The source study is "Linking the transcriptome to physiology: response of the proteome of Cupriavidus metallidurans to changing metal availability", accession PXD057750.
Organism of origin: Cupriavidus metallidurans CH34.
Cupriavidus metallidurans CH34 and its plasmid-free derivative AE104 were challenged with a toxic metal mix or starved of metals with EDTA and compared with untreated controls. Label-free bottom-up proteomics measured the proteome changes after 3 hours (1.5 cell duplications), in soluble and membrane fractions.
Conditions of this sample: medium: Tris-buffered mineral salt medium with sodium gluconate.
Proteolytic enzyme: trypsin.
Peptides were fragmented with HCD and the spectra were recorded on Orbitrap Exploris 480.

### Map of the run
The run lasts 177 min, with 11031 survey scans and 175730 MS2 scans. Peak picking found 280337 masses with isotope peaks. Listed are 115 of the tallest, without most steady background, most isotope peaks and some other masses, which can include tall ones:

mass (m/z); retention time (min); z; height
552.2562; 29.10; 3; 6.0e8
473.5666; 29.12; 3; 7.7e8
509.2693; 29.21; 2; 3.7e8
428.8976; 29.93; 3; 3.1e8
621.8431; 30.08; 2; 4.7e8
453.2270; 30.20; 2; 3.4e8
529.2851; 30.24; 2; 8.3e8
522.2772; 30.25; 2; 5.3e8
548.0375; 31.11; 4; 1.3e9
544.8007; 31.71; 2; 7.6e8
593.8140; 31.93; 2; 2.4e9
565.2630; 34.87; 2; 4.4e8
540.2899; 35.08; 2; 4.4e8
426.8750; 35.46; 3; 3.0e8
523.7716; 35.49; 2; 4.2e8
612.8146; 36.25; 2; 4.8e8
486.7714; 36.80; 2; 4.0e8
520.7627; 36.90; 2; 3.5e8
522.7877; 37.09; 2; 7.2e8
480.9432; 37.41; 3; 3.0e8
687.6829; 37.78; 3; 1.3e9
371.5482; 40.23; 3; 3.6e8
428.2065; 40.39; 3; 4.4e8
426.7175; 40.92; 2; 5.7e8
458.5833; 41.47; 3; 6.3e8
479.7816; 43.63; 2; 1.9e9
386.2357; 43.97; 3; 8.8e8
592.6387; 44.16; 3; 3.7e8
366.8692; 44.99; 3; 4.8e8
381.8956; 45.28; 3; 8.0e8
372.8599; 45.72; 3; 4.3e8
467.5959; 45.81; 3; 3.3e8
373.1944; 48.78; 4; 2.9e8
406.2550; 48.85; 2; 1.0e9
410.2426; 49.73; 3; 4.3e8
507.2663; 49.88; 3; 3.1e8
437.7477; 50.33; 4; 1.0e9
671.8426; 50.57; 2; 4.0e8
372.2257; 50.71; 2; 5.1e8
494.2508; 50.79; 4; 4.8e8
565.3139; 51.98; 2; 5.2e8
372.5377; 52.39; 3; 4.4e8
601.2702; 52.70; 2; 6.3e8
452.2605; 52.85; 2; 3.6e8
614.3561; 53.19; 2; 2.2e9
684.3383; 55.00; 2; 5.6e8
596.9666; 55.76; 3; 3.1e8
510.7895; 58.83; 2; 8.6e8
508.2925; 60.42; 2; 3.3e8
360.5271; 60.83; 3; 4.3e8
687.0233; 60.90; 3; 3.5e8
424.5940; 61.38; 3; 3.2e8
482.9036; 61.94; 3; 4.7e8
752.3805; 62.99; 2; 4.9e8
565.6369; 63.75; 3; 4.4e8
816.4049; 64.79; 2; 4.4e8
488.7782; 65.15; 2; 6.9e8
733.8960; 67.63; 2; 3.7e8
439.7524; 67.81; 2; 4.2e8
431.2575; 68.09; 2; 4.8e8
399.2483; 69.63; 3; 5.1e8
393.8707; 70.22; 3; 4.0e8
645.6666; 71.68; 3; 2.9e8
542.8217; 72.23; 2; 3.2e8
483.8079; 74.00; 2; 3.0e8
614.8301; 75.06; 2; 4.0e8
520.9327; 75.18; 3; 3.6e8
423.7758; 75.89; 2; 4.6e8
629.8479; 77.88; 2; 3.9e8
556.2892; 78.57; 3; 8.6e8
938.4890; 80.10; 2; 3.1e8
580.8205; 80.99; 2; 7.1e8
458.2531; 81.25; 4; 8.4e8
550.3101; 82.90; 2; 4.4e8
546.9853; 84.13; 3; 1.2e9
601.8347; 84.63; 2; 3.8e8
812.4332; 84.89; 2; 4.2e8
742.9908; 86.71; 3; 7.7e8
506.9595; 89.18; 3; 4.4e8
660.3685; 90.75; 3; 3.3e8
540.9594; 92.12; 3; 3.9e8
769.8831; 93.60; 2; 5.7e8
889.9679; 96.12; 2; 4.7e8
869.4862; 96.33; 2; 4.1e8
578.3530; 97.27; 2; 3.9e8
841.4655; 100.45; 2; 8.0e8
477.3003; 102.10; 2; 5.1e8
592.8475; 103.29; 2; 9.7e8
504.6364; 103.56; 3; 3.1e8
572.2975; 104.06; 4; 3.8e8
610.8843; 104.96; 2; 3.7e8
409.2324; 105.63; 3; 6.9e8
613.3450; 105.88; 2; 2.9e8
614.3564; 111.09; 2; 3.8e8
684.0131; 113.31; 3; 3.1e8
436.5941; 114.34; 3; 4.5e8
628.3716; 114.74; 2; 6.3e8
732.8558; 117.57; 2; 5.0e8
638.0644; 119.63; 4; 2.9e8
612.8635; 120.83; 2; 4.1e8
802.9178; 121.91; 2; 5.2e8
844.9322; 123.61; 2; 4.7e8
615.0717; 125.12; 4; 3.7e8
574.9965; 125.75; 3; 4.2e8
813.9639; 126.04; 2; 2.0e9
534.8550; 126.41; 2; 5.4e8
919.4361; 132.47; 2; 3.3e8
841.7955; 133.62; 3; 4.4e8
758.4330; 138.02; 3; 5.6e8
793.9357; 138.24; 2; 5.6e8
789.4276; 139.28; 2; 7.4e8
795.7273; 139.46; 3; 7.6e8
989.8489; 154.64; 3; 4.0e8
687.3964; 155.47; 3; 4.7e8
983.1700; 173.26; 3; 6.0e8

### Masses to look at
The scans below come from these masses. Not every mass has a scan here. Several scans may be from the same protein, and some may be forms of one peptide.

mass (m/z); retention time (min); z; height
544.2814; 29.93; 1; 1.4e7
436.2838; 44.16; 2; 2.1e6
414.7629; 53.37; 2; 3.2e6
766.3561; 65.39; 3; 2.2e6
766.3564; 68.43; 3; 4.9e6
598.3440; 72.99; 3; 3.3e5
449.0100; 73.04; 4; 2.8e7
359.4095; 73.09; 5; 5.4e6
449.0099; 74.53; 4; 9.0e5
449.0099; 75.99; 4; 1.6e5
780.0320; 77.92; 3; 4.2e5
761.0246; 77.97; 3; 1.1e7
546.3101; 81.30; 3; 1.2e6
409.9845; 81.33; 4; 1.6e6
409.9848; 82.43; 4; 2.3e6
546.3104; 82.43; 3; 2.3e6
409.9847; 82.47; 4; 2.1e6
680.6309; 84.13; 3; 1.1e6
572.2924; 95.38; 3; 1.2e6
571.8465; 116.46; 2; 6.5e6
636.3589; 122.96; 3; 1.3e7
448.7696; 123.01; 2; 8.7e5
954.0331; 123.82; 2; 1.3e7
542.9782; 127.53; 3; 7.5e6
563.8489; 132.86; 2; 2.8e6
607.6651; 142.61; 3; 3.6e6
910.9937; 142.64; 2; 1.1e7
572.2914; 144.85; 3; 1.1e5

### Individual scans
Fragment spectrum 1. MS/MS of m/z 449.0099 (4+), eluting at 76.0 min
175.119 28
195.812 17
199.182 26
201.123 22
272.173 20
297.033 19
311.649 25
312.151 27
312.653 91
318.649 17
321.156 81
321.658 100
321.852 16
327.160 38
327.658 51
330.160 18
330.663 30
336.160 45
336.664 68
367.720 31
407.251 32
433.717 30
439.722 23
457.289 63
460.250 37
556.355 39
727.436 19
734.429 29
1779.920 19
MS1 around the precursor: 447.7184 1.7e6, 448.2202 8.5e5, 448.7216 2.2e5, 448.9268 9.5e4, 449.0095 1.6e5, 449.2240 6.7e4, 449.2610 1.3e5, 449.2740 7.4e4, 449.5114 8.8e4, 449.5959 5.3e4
Hits: {"RLHLVDLN(deam)GAFVGKPR": "85%"}
Assignments:
ion	m/z
y1	175.119
y2	272.173
b6++	367.720
b3	407.251
y4	457.289
y5	556.355
b6	734.429

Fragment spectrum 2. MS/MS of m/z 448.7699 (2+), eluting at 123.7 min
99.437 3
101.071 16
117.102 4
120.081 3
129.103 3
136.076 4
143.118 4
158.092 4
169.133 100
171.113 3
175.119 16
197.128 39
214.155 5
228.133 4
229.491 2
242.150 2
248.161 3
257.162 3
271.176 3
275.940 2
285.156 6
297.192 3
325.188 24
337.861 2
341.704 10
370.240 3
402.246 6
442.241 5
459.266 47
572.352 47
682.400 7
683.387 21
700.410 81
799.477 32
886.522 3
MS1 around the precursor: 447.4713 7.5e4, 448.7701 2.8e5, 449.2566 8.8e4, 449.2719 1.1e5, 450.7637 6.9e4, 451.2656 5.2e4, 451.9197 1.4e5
Hits: {"PVQLGGGIR": "99%"}
Assignments:
ion	m/z
imm. Q	101.071
int. LG-CO	143.118
y1-NH3	158.092
a2	169.133
int. LG	171.113
y1	175.119
b2	197.128
int. QL-CO	214.155
int. VQ	228.133
int. QL	242.150
y2-NH3	271.176
int. LGGG	285.156
a3	297.192
b3	325.188
y4	402.246
y5-NH3	442.241
y5	459.266
y6	572.352
y7-NH3	683.387
y7	700.410
y8	799.477

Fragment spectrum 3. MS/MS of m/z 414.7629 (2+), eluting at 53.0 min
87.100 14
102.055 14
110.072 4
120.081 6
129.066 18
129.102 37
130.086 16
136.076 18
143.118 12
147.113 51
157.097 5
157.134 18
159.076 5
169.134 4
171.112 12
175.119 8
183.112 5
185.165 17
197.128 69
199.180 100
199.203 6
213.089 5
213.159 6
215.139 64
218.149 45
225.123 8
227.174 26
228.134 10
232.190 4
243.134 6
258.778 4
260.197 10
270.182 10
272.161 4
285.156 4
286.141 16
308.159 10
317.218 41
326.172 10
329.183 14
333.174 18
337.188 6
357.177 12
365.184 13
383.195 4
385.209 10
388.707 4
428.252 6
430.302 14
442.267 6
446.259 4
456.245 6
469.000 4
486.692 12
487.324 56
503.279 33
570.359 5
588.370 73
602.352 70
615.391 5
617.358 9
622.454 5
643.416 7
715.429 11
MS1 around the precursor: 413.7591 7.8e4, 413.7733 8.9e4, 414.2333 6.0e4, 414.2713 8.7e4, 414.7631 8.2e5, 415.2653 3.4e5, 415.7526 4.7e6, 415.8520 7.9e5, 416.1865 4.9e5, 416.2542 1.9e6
Hits: {"IIVGLDAK": "99%"}
Assignments:
ion	m/z
y1-H2O	129.102
y1-NH3	130.086
y1	147.113
a2	199.180
y2	218.149
b2	227.174
int. IVG	270.182
int. GLD	286.141
y3	333.174
int. GLDA	357.177
int. VGLD	385.209
y4-H2O	428.252
y4	446.259
y5	503.279
y6	602.352
y7	715.429

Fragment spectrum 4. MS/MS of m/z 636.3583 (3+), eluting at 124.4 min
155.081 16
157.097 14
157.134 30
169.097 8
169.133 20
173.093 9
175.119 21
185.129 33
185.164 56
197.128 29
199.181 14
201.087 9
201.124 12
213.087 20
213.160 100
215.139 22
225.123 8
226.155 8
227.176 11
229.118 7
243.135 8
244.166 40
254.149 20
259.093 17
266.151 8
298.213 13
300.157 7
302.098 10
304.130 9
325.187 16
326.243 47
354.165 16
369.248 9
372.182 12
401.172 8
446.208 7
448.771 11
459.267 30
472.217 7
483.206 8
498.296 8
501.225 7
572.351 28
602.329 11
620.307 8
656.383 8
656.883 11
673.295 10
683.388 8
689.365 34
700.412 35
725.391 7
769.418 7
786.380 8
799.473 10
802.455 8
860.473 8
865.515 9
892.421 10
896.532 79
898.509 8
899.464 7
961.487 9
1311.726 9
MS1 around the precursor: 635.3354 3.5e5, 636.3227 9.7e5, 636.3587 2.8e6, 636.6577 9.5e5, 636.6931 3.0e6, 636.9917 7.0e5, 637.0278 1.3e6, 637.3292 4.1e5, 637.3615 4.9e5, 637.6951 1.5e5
Compared with scan 2, this peptide measures about 1010.53 Da heavier. Shared peaks include scan 2's y1, y5, y6, y7 and y8.
Hits: {"AIIAEVGDEIPVQLGGGIR": "99%"}
Assignments:
ion	m/z
a2	157.134
y1	175.119
b2	185.129
b3	298.213
int. AEV	300.157
int. GDE	302.098
int. PVQ	325.187
b4	369.248
y9++	448.771
y5	459.267
b5	498.296
y6	572.351
y7-NH3	683.388
y7	700.412
b8	769.418
y8	799.473
y9	896.532

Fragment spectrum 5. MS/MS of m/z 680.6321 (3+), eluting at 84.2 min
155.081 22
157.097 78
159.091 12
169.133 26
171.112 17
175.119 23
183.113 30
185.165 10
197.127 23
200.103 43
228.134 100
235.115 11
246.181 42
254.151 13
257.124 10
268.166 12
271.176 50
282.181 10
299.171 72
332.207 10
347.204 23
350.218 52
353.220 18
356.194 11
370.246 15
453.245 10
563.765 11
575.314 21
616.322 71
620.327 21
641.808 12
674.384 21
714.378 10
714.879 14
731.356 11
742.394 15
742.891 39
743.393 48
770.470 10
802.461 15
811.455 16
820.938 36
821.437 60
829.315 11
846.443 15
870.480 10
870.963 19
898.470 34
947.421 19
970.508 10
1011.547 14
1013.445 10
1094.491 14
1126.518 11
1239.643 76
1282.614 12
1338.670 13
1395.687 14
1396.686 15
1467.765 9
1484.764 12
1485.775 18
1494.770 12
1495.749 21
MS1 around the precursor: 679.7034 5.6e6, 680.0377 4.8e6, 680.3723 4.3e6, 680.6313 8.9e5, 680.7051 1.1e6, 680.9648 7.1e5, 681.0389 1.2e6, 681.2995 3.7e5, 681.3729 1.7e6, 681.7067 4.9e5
Hits: {"QGDMDQATVFSEDPAAMAR": "90%"}
Assignments:
ion	m/z
y1	175.119
y6	616.322
y7	731.356
b8-H2O	829.315
y9	947.421
y10	1094.491

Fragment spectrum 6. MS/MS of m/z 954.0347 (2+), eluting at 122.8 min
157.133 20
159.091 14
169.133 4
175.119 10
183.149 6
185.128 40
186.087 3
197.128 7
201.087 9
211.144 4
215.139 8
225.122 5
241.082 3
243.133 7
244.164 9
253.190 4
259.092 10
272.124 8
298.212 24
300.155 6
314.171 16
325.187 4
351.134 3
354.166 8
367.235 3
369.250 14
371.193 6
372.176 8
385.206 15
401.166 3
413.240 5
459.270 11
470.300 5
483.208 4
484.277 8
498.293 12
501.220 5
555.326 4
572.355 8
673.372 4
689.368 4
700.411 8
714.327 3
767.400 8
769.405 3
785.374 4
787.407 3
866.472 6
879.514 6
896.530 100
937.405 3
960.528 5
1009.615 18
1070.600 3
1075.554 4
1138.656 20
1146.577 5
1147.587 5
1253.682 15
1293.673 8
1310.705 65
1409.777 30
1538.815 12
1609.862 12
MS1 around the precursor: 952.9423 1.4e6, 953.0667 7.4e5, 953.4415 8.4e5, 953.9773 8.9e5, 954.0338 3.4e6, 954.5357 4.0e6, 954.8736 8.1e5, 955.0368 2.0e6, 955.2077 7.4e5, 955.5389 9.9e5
Same neutral mass as scan 4, in a different charge state, but 2 min earlier. Recurring here: that scan's b4, b5, b8, y1, y5, y6, y7 and y9.
Hits: {"AIIAEVGDEIPVQLGGGIR": "99%"}
Assignments:
ion	m/z
a2	157.133
int. PV-CO	169.133
y1	175.119
int. IP-CO	183.149
b2	185.128
int. PV	197.128
int. AE	201.087
int. IP	211.144
int. EI-CO	215.139
int. EI-H2O	225.122
int. EI	243.133
int. VGD	272.124
b3	298.212
int. AEV	300.155
int. IAE	314.171
int. PVQ	325.187
b4	369.250
int. EVGD	401.166
int. IAEV	413.240
y5	459.270
a5	470.300
b5	498.293
y6-NH3	555.326
y6	572.355
y7	700.411
b8	769.405
y9	896.530
y10	1009.615
y11	1138.656
y12	1253.682
y13-NH3	1293.673
y13	1310.705
y14	1409.777
y15	1538.815
y16	1609.862

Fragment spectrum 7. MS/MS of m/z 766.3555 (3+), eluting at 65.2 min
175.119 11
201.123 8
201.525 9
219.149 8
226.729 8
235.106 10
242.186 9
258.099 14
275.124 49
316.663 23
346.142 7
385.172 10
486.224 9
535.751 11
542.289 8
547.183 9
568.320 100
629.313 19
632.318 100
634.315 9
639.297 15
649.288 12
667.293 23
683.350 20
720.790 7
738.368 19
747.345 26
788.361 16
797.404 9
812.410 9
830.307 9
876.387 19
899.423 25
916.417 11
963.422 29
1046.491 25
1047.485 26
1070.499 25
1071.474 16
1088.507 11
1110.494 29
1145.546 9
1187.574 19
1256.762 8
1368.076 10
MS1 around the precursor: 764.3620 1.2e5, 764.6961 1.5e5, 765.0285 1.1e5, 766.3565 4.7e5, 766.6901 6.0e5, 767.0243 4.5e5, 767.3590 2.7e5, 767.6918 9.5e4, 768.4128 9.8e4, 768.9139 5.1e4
Hits: {"LKQGDMDQATVFSEDPAAM(ox)AR": "99%"}
Assignments:
ion	m/z
y1	175.119
int. TV	201.123
int. FS	235.106
b2	242.186
y6++	316.663
b10-H2O++	535.751
b5	542.289
y6-CH4SO	568.320
y6	632.318
y7-CH4SO	683.350
y7	747.345
b7	788.361
y8	876.387
y9-CH4SO	899.423
b8	916.417
y9	963.422
y10-CH4SO	1046.491
y10-CH4SO isotope	1047.485
b10-H2O	1070.499
b10-NH3	1071.474
b10	1088.507
y10	1110.494
b11	1187.574

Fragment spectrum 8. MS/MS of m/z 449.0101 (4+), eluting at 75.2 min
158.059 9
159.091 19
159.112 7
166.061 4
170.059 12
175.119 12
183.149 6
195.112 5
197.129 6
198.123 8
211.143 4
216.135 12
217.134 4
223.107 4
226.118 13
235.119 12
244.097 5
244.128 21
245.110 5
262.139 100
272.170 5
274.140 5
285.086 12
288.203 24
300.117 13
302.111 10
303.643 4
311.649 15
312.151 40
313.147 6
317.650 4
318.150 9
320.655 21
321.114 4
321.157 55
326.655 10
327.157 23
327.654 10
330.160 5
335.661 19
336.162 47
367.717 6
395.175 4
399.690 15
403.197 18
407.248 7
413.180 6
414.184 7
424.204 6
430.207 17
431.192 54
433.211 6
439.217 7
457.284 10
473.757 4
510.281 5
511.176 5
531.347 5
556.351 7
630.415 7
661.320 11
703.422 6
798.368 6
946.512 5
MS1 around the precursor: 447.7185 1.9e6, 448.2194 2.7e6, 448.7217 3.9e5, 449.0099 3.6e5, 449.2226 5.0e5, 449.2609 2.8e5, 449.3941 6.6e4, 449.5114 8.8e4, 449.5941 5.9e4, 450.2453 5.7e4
Hits: {"RLHLVDLN(deam)GAFVGKPR": "30%"}
Assignments:
ion	m/z
y1	175.119
y2	272.170
b6++	367.717
b3	407.248
y4	457.284
y9++	473.757
b9++	510.281
y5	556.351
y6	703.422
y9	946.512

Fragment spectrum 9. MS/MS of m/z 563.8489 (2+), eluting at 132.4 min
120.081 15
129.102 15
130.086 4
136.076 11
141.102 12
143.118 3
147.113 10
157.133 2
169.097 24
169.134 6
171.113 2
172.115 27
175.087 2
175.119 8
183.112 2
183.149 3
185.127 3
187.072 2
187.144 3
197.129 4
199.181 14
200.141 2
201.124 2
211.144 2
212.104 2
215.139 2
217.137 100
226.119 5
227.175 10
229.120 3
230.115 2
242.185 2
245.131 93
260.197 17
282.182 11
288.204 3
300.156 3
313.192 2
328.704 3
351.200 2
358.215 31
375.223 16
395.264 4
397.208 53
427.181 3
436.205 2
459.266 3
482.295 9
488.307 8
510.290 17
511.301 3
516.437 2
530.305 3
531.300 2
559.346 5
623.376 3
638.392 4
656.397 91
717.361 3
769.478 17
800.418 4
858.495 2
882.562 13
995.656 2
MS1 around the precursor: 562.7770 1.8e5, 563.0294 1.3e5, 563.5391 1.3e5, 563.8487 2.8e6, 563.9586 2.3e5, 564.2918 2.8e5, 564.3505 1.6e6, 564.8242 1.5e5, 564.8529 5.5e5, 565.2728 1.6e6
Hits: {"MLLIPAIDLK": "99%"}
Assignments:
ion	m/z
y1-H2O	129.102
y1-NH3	130.086
int. PA-CO	141.102
y1	147.113
int. AI-CO	157.133
int. PA	169.097
int. IP-CO	183.149
int. AI	185.127
int. LL-CO	199.181
int. ID-CO	201.124
int. IP	211.144
a2	217.137
int. LL	227.175
int. ID	229.120
y2-H2O	242.185
b2	245.131
y2	260.197
int. IPA	282.182
int. AID	300.156
y6++	328.704
b3	358.215
y3	375.223
int. LIPA	395.264
int. PAID	397.208
y4	488.307
int. PAIDL	510.290
y5	559.346
y6-H2O	638.392
y6	656.397
y7	769.478
y8	882.562
y9	995.656

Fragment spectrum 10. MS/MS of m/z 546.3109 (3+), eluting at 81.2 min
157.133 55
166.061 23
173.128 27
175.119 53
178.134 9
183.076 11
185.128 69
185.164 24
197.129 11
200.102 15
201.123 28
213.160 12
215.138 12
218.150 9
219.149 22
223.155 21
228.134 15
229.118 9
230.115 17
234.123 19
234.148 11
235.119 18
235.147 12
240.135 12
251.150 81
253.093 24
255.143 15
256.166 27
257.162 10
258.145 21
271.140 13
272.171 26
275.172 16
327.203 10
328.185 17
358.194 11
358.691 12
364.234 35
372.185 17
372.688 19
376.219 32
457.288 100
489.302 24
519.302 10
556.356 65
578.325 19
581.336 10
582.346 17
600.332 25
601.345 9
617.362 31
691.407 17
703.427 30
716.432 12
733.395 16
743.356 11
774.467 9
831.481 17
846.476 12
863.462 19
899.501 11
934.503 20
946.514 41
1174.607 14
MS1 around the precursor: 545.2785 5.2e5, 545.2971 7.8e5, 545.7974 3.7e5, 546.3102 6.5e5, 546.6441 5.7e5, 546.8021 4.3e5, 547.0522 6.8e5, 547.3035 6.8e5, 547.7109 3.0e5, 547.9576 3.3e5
Relative to scan 1, the neutral mass is about 156.10 Da lighter. Shared peaks include that scan's y1, y2, y4 and y5. Moved by the same mass: scan 1's b3 to 251.150 (b2 here), b6 to 578.325 (b5 here).
Hits: {"LHLVDLN(deam)GAFVGKPR": "99%"}
Assignments:
ion	m/z
y1	175.119
int. LV-CO	185.164
int. DL-CO	201.123
int. LV	213.160
a2	223.155
int. DL	229.118
b2	251.150
y2-NH3	255.143
y2	272.171
int. LVD	328.185
b3	364.234
y4	457.288
y5	556.356
b5	578.325
b6	691.407
y6	703.427
y7	774.467
y8	831.481
b8	863.462
b9	934.503
y9	946.514
y11	1174.607

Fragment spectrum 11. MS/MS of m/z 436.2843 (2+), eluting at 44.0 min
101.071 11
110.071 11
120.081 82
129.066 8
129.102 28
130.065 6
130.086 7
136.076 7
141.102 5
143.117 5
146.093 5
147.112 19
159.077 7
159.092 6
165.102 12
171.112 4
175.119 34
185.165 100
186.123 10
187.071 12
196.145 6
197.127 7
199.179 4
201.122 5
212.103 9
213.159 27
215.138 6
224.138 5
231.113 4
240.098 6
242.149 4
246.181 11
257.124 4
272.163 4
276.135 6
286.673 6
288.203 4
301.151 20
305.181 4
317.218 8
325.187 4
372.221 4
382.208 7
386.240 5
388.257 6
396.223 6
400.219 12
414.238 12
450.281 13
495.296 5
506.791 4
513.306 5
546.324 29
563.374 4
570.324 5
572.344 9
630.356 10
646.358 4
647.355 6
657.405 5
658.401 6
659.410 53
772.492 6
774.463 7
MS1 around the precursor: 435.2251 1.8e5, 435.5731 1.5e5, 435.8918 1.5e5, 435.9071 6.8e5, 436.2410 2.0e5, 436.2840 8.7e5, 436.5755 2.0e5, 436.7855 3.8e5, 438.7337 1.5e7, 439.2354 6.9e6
Hits: {"VIIGTAAVK": "99%"}
Assignments:
ion	m/z
y1-H2O	129.102
y1-NH3	130.086
y1	147.112
a2	185.165
b2	213.159
int. AAV	242.149
y2	246.181
int. GTAA	301.151
y3	317.218
y4	388.257
y6	546.324
y7	659.410
y8	772.492

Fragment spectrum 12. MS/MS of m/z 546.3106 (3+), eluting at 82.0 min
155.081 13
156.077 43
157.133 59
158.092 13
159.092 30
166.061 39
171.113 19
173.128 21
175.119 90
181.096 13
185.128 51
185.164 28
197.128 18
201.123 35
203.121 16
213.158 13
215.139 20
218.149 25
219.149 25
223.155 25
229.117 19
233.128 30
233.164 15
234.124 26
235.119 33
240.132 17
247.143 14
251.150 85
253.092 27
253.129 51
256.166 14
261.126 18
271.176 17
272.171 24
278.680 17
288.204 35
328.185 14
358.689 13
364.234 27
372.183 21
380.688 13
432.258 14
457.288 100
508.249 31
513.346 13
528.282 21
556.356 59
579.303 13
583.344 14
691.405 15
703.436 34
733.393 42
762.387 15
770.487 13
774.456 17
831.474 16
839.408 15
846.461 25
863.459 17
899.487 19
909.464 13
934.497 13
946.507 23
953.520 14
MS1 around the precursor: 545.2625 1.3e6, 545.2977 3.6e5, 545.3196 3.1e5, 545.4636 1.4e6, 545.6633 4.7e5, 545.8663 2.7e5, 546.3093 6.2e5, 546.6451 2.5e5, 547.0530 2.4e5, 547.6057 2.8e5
Same precursor as scan 10. The peaks in common include that scan's b9, y1, y2, y4, y5, y7, y8 and y9.
Hits: {"LHLVDLN(deam)GAFVGKPR": "98%"}
Assignments:
ion	m/z
y1-NH3	158.092
y1	175.119
a2	223.155
b2	251.150
y2	272.171
y5++	278.680
int. LVD	328.185
b3	364.234
int. FVGK	432.258
y4	457.288
y5	556.356
y11-NH3++	579.303
b6	691.405
y7	774.456
y8	831.474
b8	863.459
b9	934.497
y9	946.507

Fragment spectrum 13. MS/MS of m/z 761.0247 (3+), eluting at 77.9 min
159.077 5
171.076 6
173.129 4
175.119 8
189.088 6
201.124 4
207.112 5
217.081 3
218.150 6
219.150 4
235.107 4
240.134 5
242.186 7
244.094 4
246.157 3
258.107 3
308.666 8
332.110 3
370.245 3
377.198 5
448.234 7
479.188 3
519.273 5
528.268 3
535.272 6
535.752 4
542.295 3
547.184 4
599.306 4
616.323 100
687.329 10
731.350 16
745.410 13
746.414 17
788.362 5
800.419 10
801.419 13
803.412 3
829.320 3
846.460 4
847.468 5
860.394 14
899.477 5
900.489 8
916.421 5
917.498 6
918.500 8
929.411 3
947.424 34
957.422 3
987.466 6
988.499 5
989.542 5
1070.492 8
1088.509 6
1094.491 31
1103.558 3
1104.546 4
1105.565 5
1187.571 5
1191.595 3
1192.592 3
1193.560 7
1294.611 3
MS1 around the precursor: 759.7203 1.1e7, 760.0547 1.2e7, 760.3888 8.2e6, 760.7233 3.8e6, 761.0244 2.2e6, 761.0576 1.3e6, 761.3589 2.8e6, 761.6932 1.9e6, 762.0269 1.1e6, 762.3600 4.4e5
Against scan 7, this peptide measures about 15.99 Da lighter. Recurring here: scan 7's b2, b5, b7, b8, b10, b11 and y1. Shifted by that mass, divided by the ion's charge: scan 7's y6 to 616.323, y6++ to 308.666, y7 to 731.350, y8 to 860.394, y9 to 947.424.
Hits: {"LKQGDMDQATVFSEDPAAMAR": "99%"}
Assignments:
ion	m/z
int. TV-CO	173.129
y1	175.119
int. SE-CO	189.088
int. TV	201.124
int. FS-CO	207.112
int. SE	217.081
int. FS	235.107
int. PAA	240.134
b2	242.186
int. DQ	244.094
y2	246.157
y6++	308.666
int. SED	332.110
b3	370.245
y3	377.198
y4	448.234
y5	519.273
b10-H2O++	535.752
b5	542.295
y6	616.323
y7	731.350
b7	788.362
y8	860.394
b8	916.421
y9-H2O	929.411
y9	947.424
b9	987.466
b10-H2O	1070.492
b10	1088.509
y10	1094.491
b11	1187.571
y11	1193.560
y12	1294.611

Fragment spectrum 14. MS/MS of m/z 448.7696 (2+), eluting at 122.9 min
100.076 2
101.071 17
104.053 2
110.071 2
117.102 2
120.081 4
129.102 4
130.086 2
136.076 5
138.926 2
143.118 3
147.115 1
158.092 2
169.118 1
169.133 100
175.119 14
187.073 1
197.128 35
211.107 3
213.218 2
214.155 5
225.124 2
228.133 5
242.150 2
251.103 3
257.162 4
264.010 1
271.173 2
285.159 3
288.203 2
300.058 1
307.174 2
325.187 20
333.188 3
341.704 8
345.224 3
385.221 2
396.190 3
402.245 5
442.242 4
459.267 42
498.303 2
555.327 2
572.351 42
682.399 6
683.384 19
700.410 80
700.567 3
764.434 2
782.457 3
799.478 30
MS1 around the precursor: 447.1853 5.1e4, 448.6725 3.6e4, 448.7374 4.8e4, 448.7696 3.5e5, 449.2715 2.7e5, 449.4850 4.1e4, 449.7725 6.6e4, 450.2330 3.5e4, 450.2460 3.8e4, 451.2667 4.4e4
The same precursor as scan 2. The peaks in common include that scan's b2, b3, y1, y4, y5, y6, y7 and y8.
Hits: {"PVQLGGGIR": "99%"}
Assignments:
ion	m/z
imm. Q	101.071
y1-NH3	158.092
a2	169.133
y1	175.119
b2	197.128
int. QL-CO	214.155
int. VQ	228.133
int. QL	242.150
y2-NH3	271.173
y2	288.203
b3-H2O	307.174
b3	325.187
y3	345.224
y4-NH3	385.221
y4	402.245
y5-NH3	442.242
y5	459.267
y6-NH3	555.327
y6	572.351
y7-NH3	683.384
y7	700.410
y8-NH3	782.457
y8	799.478

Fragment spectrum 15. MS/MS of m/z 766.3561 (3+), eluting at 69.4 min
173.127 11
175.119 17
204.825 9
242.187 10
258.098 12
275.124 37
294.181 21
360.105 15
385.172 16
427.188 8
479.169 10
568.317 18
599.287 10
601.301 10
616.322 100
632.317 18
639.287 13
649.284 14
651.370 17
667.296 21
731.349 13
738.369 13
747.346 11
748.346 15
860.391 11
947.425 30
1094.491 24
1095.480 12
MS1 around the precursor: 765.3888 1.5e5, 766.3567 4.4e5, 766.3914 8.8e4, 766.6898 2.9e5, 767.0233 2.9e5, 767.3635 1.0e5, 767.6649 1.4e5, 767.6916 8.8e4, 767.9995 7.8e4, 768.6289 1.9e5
Compared with scan 13, this peptide measures about 15.99 Da heavier. Recurring here: scan 13's b2, y1, y6, y7, y8, y9 and y10.
Hits: {"LKQGDM(ox)DQATVFSEDPAAMAR": "90%"}
Assignments:
ion	m/z
y1	175.119
b2	242.187
y6	616.322
y7	731.349
y8	860.391
y9	947.425
y10	1094.491

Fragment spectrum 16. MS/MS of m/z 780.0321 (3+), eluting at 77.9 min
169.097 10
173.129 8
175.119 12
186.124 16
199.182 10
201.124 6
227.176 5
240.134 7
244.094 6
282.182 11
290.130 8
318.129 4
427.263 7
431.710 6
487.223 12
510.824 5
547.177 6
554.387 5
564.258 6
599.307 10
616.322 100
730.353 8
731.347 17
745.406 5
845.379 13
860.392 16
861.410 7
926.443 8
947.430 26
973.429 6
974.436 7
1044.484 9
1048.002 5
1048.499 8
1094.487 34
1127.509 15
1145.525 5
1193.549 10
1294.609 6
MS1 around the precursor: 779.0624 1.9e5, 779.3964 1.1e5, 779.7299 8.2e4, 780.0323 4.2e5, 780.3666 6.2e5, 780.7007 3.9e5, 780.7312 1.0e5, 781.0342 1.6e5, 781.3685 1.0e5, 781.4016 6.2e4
Hits: {"LK(cam)QGDMDQATVFSEDPAAMAR": "35%", "(cam)-LKQGDMDQATVFSEDPAAMAR": "35%"}
The fragments leave the site open.
Assignments under the best match:
ion	m/z
int. PA	169.097
int. TV-CO	173.129
y1	175.119
int. TV	201.124
int. PAA	240.134
int. DQ	244.094
b2-NH3	282.182
b3	427.263
b8++	487.223
b10-H2O++	564.258
b5	599.307
y6	616.322
b6	730.353
y7	731.347
b7	845.379
y8	860.392
y9	947.430
b8	973.429
b9	1044.484
y10	1094.487
b10-H2O	1127.509
b10	1145.525
y11	1193.549
y12	1294.609

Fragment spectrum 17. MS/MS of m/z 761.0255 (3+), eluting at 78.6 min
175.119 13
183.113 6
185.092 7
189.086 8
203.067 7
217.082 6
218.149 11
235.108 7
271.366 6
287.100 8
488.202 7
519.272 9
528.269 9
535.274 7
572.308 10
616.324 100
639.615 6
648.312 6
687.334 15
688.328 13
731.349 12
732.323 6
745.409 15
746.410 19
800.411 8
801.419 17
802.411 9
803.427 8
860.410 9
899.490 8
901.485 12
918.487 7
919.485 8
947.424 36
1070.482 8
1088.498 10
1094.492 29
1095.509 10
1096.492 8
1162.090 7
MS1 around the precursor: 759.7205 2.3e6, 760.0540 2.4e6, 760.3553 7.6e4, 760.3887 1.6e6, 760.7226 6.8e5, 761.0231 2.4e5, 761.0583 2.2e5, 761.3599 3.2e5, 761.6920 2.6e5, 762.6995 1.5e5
Same precursor as scan 13. Recurring here: scan 13's b10, y1, y5, y6, y7, y9 and y10.
Hits: {"LKQGDMDQATVFSEDPAAMAR": "90%"}
Assignments:
ion	m/z
y1	175.119
int. SE-CO	189.086
int. SE	217.082
int. FS	235.108
y5	519.272
y6	616.324
y7	731.349
y9	947.424
b10-H2O	1070.482
b10	1088.498
y10	1094.492

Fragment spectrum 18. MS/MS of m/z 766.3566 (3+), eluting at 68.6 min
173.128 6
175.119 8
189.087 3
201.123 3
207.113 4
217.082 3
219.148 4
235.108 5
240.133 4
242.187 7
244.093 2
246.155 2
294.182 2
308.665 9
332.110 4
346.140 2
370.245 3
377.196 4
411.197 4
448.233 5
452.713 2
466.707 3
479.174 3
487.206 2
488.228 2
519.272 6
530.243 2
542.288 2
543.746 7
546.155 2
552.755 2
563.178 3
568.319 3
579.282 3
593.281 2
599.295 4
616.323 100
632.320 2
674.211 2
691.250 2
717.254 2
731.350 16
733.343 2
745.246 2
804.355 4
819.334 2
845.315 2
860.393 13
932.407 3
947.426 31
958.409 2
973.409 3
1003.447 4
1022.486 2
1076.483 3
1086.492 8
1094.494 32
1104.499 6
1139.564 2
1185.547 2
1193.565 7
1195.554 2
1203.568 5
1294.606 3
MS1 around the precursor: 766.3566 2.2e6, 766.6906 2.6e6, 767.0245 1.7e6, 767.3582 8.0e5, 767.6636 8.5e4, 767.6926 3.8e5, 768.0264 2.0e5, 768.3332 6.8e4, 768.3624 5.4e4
Same precursor as scan 15. Recurring here: scan 15's b2, y1, y6, y7, y8, y9 and y10.
Hits: {"LKQGDM(ox)DQATVFSEDPAAMAR": "99%"}
Assignments:
ion	m/z
int. TV-CO	173.128
y1	175.119
int. SE-CO	189.087
int. TV	201.123
int. FS-CO	207.113
int. SE	217.082
int. FS	235.108
int. PAA	240.133
b2	242.187
int. DQ	244.093
y2	246.155
y6++	308.665
int. SED	332.110
b3	370.245
y3	377.196
y4	448.233
b8++	466.707
int. FSED	479.174
y5	519.272
b5	542.288
b10-H2O++	543.746
b10++	552.755
b11-H2O++	593.281
y6-NH3	599.295
y6	616.323
y7	731.350
b7	804.355
y8	860.393
b8	932.407
y9	947.426
b9	1003.447
y10-H2O	1076.483
b10-H2O	1086.492
y10	1094.494
b10	1104.499
b11-CH4SO	1139.564
b11-H2O	1185.547
y11	1193.565
b11	1203.568
y12	1294.606

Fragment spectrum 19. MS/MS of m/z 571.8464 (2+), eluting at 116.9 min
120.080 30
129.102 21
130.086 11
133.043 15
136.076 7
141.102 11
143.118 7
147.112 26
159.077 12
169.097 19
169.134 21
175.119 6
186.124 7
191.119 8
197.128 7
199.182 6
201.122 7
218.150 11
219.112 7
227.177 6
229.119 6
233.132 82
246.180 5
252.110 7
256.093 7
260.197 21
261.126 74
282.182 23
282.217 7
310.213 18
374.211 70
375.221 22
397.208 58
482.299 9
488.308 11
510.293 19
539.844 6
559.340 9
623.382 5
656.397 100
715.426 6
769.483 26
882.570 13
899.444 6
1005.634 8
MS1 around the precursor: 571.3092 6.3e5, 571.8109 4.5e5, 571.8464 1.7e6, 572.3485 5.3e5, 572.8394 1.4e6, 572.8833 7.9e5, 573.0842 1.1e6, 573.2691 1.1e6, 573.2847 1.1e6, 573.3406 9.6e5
Against scan 9, this peptide measures about 16.00 Da heavier. The peaks in common include that scan's y1, y2, y3, y4, y5, y6, y7 and y8. Shifted by that mass: that scan's b2 to 261.126, b3 to 374.211.
Hits: {"M(ox)LLIPAIDLK": "99%"}
Assignments:
ion	m/z
y1-H2O	129.102
y1-NH3	130.086
int. PA-CO	141.102
y1	147.112
int. PA	169.097
b2-CH4SO	197.128
int. LL-CO	199.182
int. ID-CO	201.122
int. LL	227.177
int. ID	229.119
a2	233.132
y2	260.197
b2	261.126
int. IPA	282.182
b3-CH4SO	310.213
b3	374.211
y3	375.221
int. PAID	397.208
y4	488.308
int. PAIDL	510.293
precursor-CH4SO++	539.844
y5	559.340
y6	656.397
y7	769.483
y8	882.570

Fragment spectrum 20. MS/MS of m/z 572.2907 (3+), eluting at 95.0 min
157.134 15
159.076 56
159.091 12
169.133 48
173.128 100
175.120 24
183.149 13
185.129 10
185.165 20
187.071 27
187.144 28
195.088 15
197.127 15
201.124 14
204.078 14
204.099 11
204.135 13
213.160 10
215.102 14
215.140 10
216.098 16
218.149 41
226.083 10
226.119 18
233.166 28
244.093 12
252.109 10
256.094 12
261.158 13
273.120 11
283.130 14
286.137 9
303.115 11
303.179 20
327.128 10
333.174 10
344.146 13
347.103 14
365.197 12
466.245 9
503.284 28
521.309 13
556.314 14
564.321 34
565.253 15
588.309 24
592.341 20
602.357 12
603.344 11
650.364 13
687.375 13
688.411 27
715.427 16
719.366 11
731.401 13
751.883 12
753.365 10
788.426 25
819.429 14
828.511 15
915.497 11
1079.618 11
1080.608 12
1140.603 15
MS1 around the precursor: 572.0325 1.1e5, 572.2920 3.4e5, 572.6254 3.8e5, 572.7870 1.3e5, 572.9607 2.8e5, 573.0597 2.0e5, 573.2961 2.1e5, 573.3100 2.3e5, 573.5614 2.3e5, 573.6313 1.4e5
Relative to scan 3, this peptide measures about 886.34 Da heavier. The peaks in common include that scan's y2, y3, y5, y6 and y7.
Hits: {"DAC(cam)AAFGGHIIVGLDAK": "99%"}
Assignments:
ion	m/z
a2	159.076
b2	187.071
y2-NH3	201.124
y2	218.149
int. GGH	252.109
int. GLD	286.137
y3	333.174
b3	347.103
y5	503.284
y6	602.357
y7	715.427
y8	828.511
y11	1079.618

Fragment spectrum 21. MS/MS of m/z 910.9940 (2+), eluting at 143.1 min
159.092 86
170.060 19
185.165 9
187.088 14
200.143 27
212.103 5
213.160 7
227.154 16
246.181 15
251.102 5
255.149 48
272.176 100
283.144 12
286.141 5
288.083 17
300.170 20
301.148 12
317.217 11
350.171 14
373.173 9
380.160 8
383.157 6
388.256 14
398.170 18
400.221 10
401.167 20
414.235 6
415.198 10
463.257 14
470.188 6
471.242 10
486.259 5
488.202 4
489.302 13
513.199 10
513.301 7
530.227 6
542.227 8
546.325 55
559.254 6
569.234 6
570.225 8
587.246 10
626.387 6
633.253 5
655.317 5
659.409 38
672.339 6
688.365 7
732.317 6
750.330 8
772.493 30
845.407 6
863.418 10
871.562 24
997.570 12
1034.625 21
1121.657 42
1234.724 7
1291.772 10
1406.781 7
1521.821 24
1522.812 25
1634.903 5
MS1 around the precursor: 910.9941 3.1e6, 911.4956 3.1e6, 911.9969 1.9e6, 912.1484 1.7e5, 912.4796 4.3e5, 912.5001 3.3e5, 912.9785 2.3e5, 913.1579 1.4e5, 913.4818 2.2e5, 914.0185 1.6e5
Relative to scan 11, this peptide measures about 949.42 Da heavier. The peaks in common include that scan's y2, y3, y4, y6, y7 and y8.
Hits: {"WLDDGLSYVIIGTAAVK": "99%"}
Assignments:
ion	m/z
imm. W	159.092
int. VI-CO	185.165
int. VI	213.160
y2	246.181
int. SY	251.102
a2	272.176
int. DGL	286.141
int. DDG	288.083
b2	300.170
int. GTAA	301.148
y3	317.217
int. SYV	350.171
int. DGLS	373.173
y4	388.256
int. LDDG	401.167
b3	415.198
int. LSYV	463.257
y5	489.302
b4	530.227
y6	546.325
a5	559.254
b5-H2O	569.234
b5	587.246
y7	659.409
y8	772.493
y9	871.562
y10	1034.625
y11	1121.657
y13	1291.772
y14	1406.781
y15	1521.821
y15 isotope	1522.812
y16	1634.903

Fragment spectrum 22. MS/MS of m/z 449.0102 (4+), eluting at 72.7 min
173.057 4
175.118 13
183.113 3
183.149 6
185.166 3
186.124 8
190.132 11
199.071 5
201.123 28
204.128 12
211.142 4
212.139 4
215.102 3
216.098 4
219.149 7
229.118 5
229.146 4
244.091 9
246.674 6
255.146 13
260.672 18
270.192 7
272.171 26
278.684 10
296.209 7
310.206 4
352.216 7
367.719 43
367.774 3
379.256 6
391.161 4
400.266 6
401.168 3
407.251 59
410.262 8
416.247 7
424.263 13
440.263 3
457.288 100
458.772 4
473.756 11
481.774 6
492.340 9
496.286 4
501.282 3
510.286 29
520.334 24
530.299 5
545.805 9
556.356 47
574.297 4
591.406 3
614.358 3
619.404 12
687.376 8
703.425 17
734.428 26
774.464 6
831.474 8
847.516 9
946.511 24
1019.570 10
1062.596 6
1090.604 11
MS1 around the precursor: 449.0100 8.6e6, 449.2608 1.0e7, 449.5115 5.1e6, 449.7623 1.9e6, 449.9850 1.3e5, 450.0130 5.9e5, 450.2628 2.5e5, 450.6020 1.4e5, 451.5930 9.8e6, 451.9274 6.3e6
The same precursor as scan 1, but 3 min earlier. Shared peaks include scan 1's b3, b6, b6++, y1, y2, y4 and y5.
Hits: {"RLHLVDLN(deam)GAFVGKPR": "99%"}
Assignments:
ion	m/z
int. N(deam)G	173.057
y1	175.118
y5+++	186.124
int. DL-CO	201.123
b3++	204.128
int. VD	215.102
int. DL	229.118
y4++	229.146
int. N(deam)GA	244.091
y2-NH3	255.146
b4++	260.672
b2	270.192
y2	272.171
y5++	278.684
b5++	310.206
y6++	352.216
b6++	367.719
a3	379.256
int. N(deam)GAF	391.161
y3	400.266
int. DLN(deam)G	401.168
b3	407.251
y8++	416.247
b7++	424.263
y4-NH3	440.263
y4	457.288
y9++	473.756
b8++	481.774
a4	492.340
b9-H2O++	501.282
b9++	510.286
b4	520.334
y10++	530.299
b10++	545.805
y5	556.356
a5	591.406
b5	619.404
y6	703.425
b6	734.428
y7	774.464
y8	831.474
b7	847.516
y9	946.511
b9	1019.570
b10	1090.604

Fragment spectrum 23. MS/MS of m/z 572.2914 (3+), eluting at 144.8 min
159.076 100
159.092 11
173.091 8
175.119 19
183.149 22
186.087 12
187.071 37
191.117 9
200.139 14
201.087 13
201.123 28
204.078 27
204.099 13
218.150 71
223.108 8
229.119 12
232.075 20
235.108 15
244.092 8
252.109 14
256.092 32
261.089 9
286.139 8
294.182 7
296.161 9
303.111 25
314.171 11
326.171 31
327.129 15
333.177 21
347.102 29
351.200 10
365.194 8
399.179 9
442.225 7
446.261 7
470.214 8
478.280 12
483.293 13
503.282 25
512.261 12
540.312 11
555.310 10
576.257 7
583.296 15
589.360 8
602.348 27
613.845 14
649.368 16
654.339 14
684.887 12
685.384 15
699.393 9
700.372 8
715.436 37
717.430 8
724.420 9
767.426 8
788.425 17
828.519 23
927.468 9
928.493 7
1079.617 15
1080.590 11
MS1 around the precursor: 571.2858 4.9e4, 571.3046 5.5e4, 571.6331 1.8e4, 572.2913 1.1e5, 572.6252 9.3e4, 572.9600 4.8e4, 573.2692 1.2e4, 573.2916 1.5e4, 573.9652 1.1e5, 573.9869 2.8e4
Same precursor as scan 20, but 50 min later. Shared peaks include scan 20's b3, y2, y3, y5, y6, y7, y8 and y11.
Hits: {"DAC(cam)AAFGGHIIVGLDAK": "99%"}
Assignments:
ion	m/z
a2	159.076
b2	187.071
y2-H2O	200.139
y2-NH3	201.123
int. AC(cam)-CO	204.078
y2	218.150
int. LD	229.119
int. AC(cam)	232.075
int. GGH	252.109
int. GLD	286.139
int. AC(cam)A	303.111
y3	333.177
b3	347.102
int. GGHI	365.194
int. FGGH	399.179
y4	446.261
y9++	483.293
y5	503.282
y11++	540.312
y6	602.348
y12++	613.845
y13++	649.368
y14++	684.887
y14++ isotope	685.384
y7	715.436
y8	828.519
y11	1079.617

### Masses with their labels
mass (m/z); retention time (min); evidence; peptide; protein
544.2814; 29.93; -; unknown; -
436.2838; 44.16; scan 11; VIIGTAAVK; hisA
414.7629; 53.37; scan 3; IIVGLDAK; hisA
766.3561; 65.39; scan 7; LKQGDMDQATVFSEDPAAM(ox)AR; hisA
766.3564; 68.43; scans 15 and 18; LKQGDM(ox)DQATVFSEDPAAMAR; hisA
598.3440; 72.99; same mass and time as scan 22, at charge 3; RLHLVDLN(deam)GAFVGKPR; hisA
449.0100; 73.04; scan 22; RLHLVDLN(deam)GAFVGKPR; hisA
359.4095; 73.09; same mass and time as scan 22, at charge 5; RLHLVDLN(deam)GAFVGKPR; hisA
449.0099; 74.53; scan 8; RLHLVDLN(deam)GAFVGKPR (only a guess); hisA, if the peptide is right
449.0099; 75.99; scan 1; RLHLVDLN(deam)GAFVGKPR; hisA
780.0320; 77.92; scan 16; LK(cam)QGDMDQATVFSEDPAAMAR (only a guess); hisA, if the peptide is right
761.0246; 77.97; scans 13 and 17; LKQGDMDQATVFSEDPAAMAR; hisA
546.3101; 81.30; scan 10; LHLVDLN(deam)GAFVGKPR; hisA
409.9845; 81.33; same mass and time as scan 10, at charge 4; LHLVDLN(deam)GAFVGKPR; hisA
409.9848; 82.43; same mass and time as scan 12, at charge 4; LHLVDLN(deam)GAFVGKPR; hisA
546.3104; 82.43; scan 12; LHLVDLN(deam)GAFVGKPR; hisA
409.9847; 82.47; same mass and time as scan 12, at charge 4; LHLVDLN(deam)GAFVGKPR; hisA
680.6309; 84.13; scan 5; QGDMDQATVFSEDPAAMAR; hisA
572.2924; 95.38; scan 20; DAC(cam)AAFGGHIIVGLDAK; hisA
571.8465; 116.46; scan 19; M(ox)LLIPAIDLK; hisA
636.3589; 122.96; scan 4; AIIAEVGDEIPVQLGGGIR; hisA
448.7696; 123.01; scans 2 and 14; PVQLGGGIR; hisA
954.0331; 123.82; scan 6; AIIAEVGDEIPVQLGGGIR; hisA
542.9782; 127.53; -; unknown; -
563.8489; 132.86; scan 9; MLLIPAIDLK; hisA
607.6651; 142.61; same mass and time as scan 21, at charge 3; WLDDGLSYVIIGTAAVK; hisA
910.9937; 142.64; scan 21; WLDDGLSYVIIGTAAVK; hisA
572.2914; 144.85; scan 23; DAC(cam)AAFGGHIIVGLDAK; hisA

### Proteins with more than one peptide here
- Scans 1, 2, 3, 4, 5, 6, 7, 9, 10, 11, 12, 13, 14, 15, 17, 18, 19, 20, 21, 22 and 23: 11 peptides of 1-(5-phosphoribosyl)-5-[(5-phosphoribosylamino)methylideneamino] imidazole-4-carboxamide isomerase (hisA, Q1LIB1). These scans cover residues 1-10, 17-37, 46-61, 68-86, 94-110 and 117-133 of its 247 residues. Scans 8 and 16 may belong here too.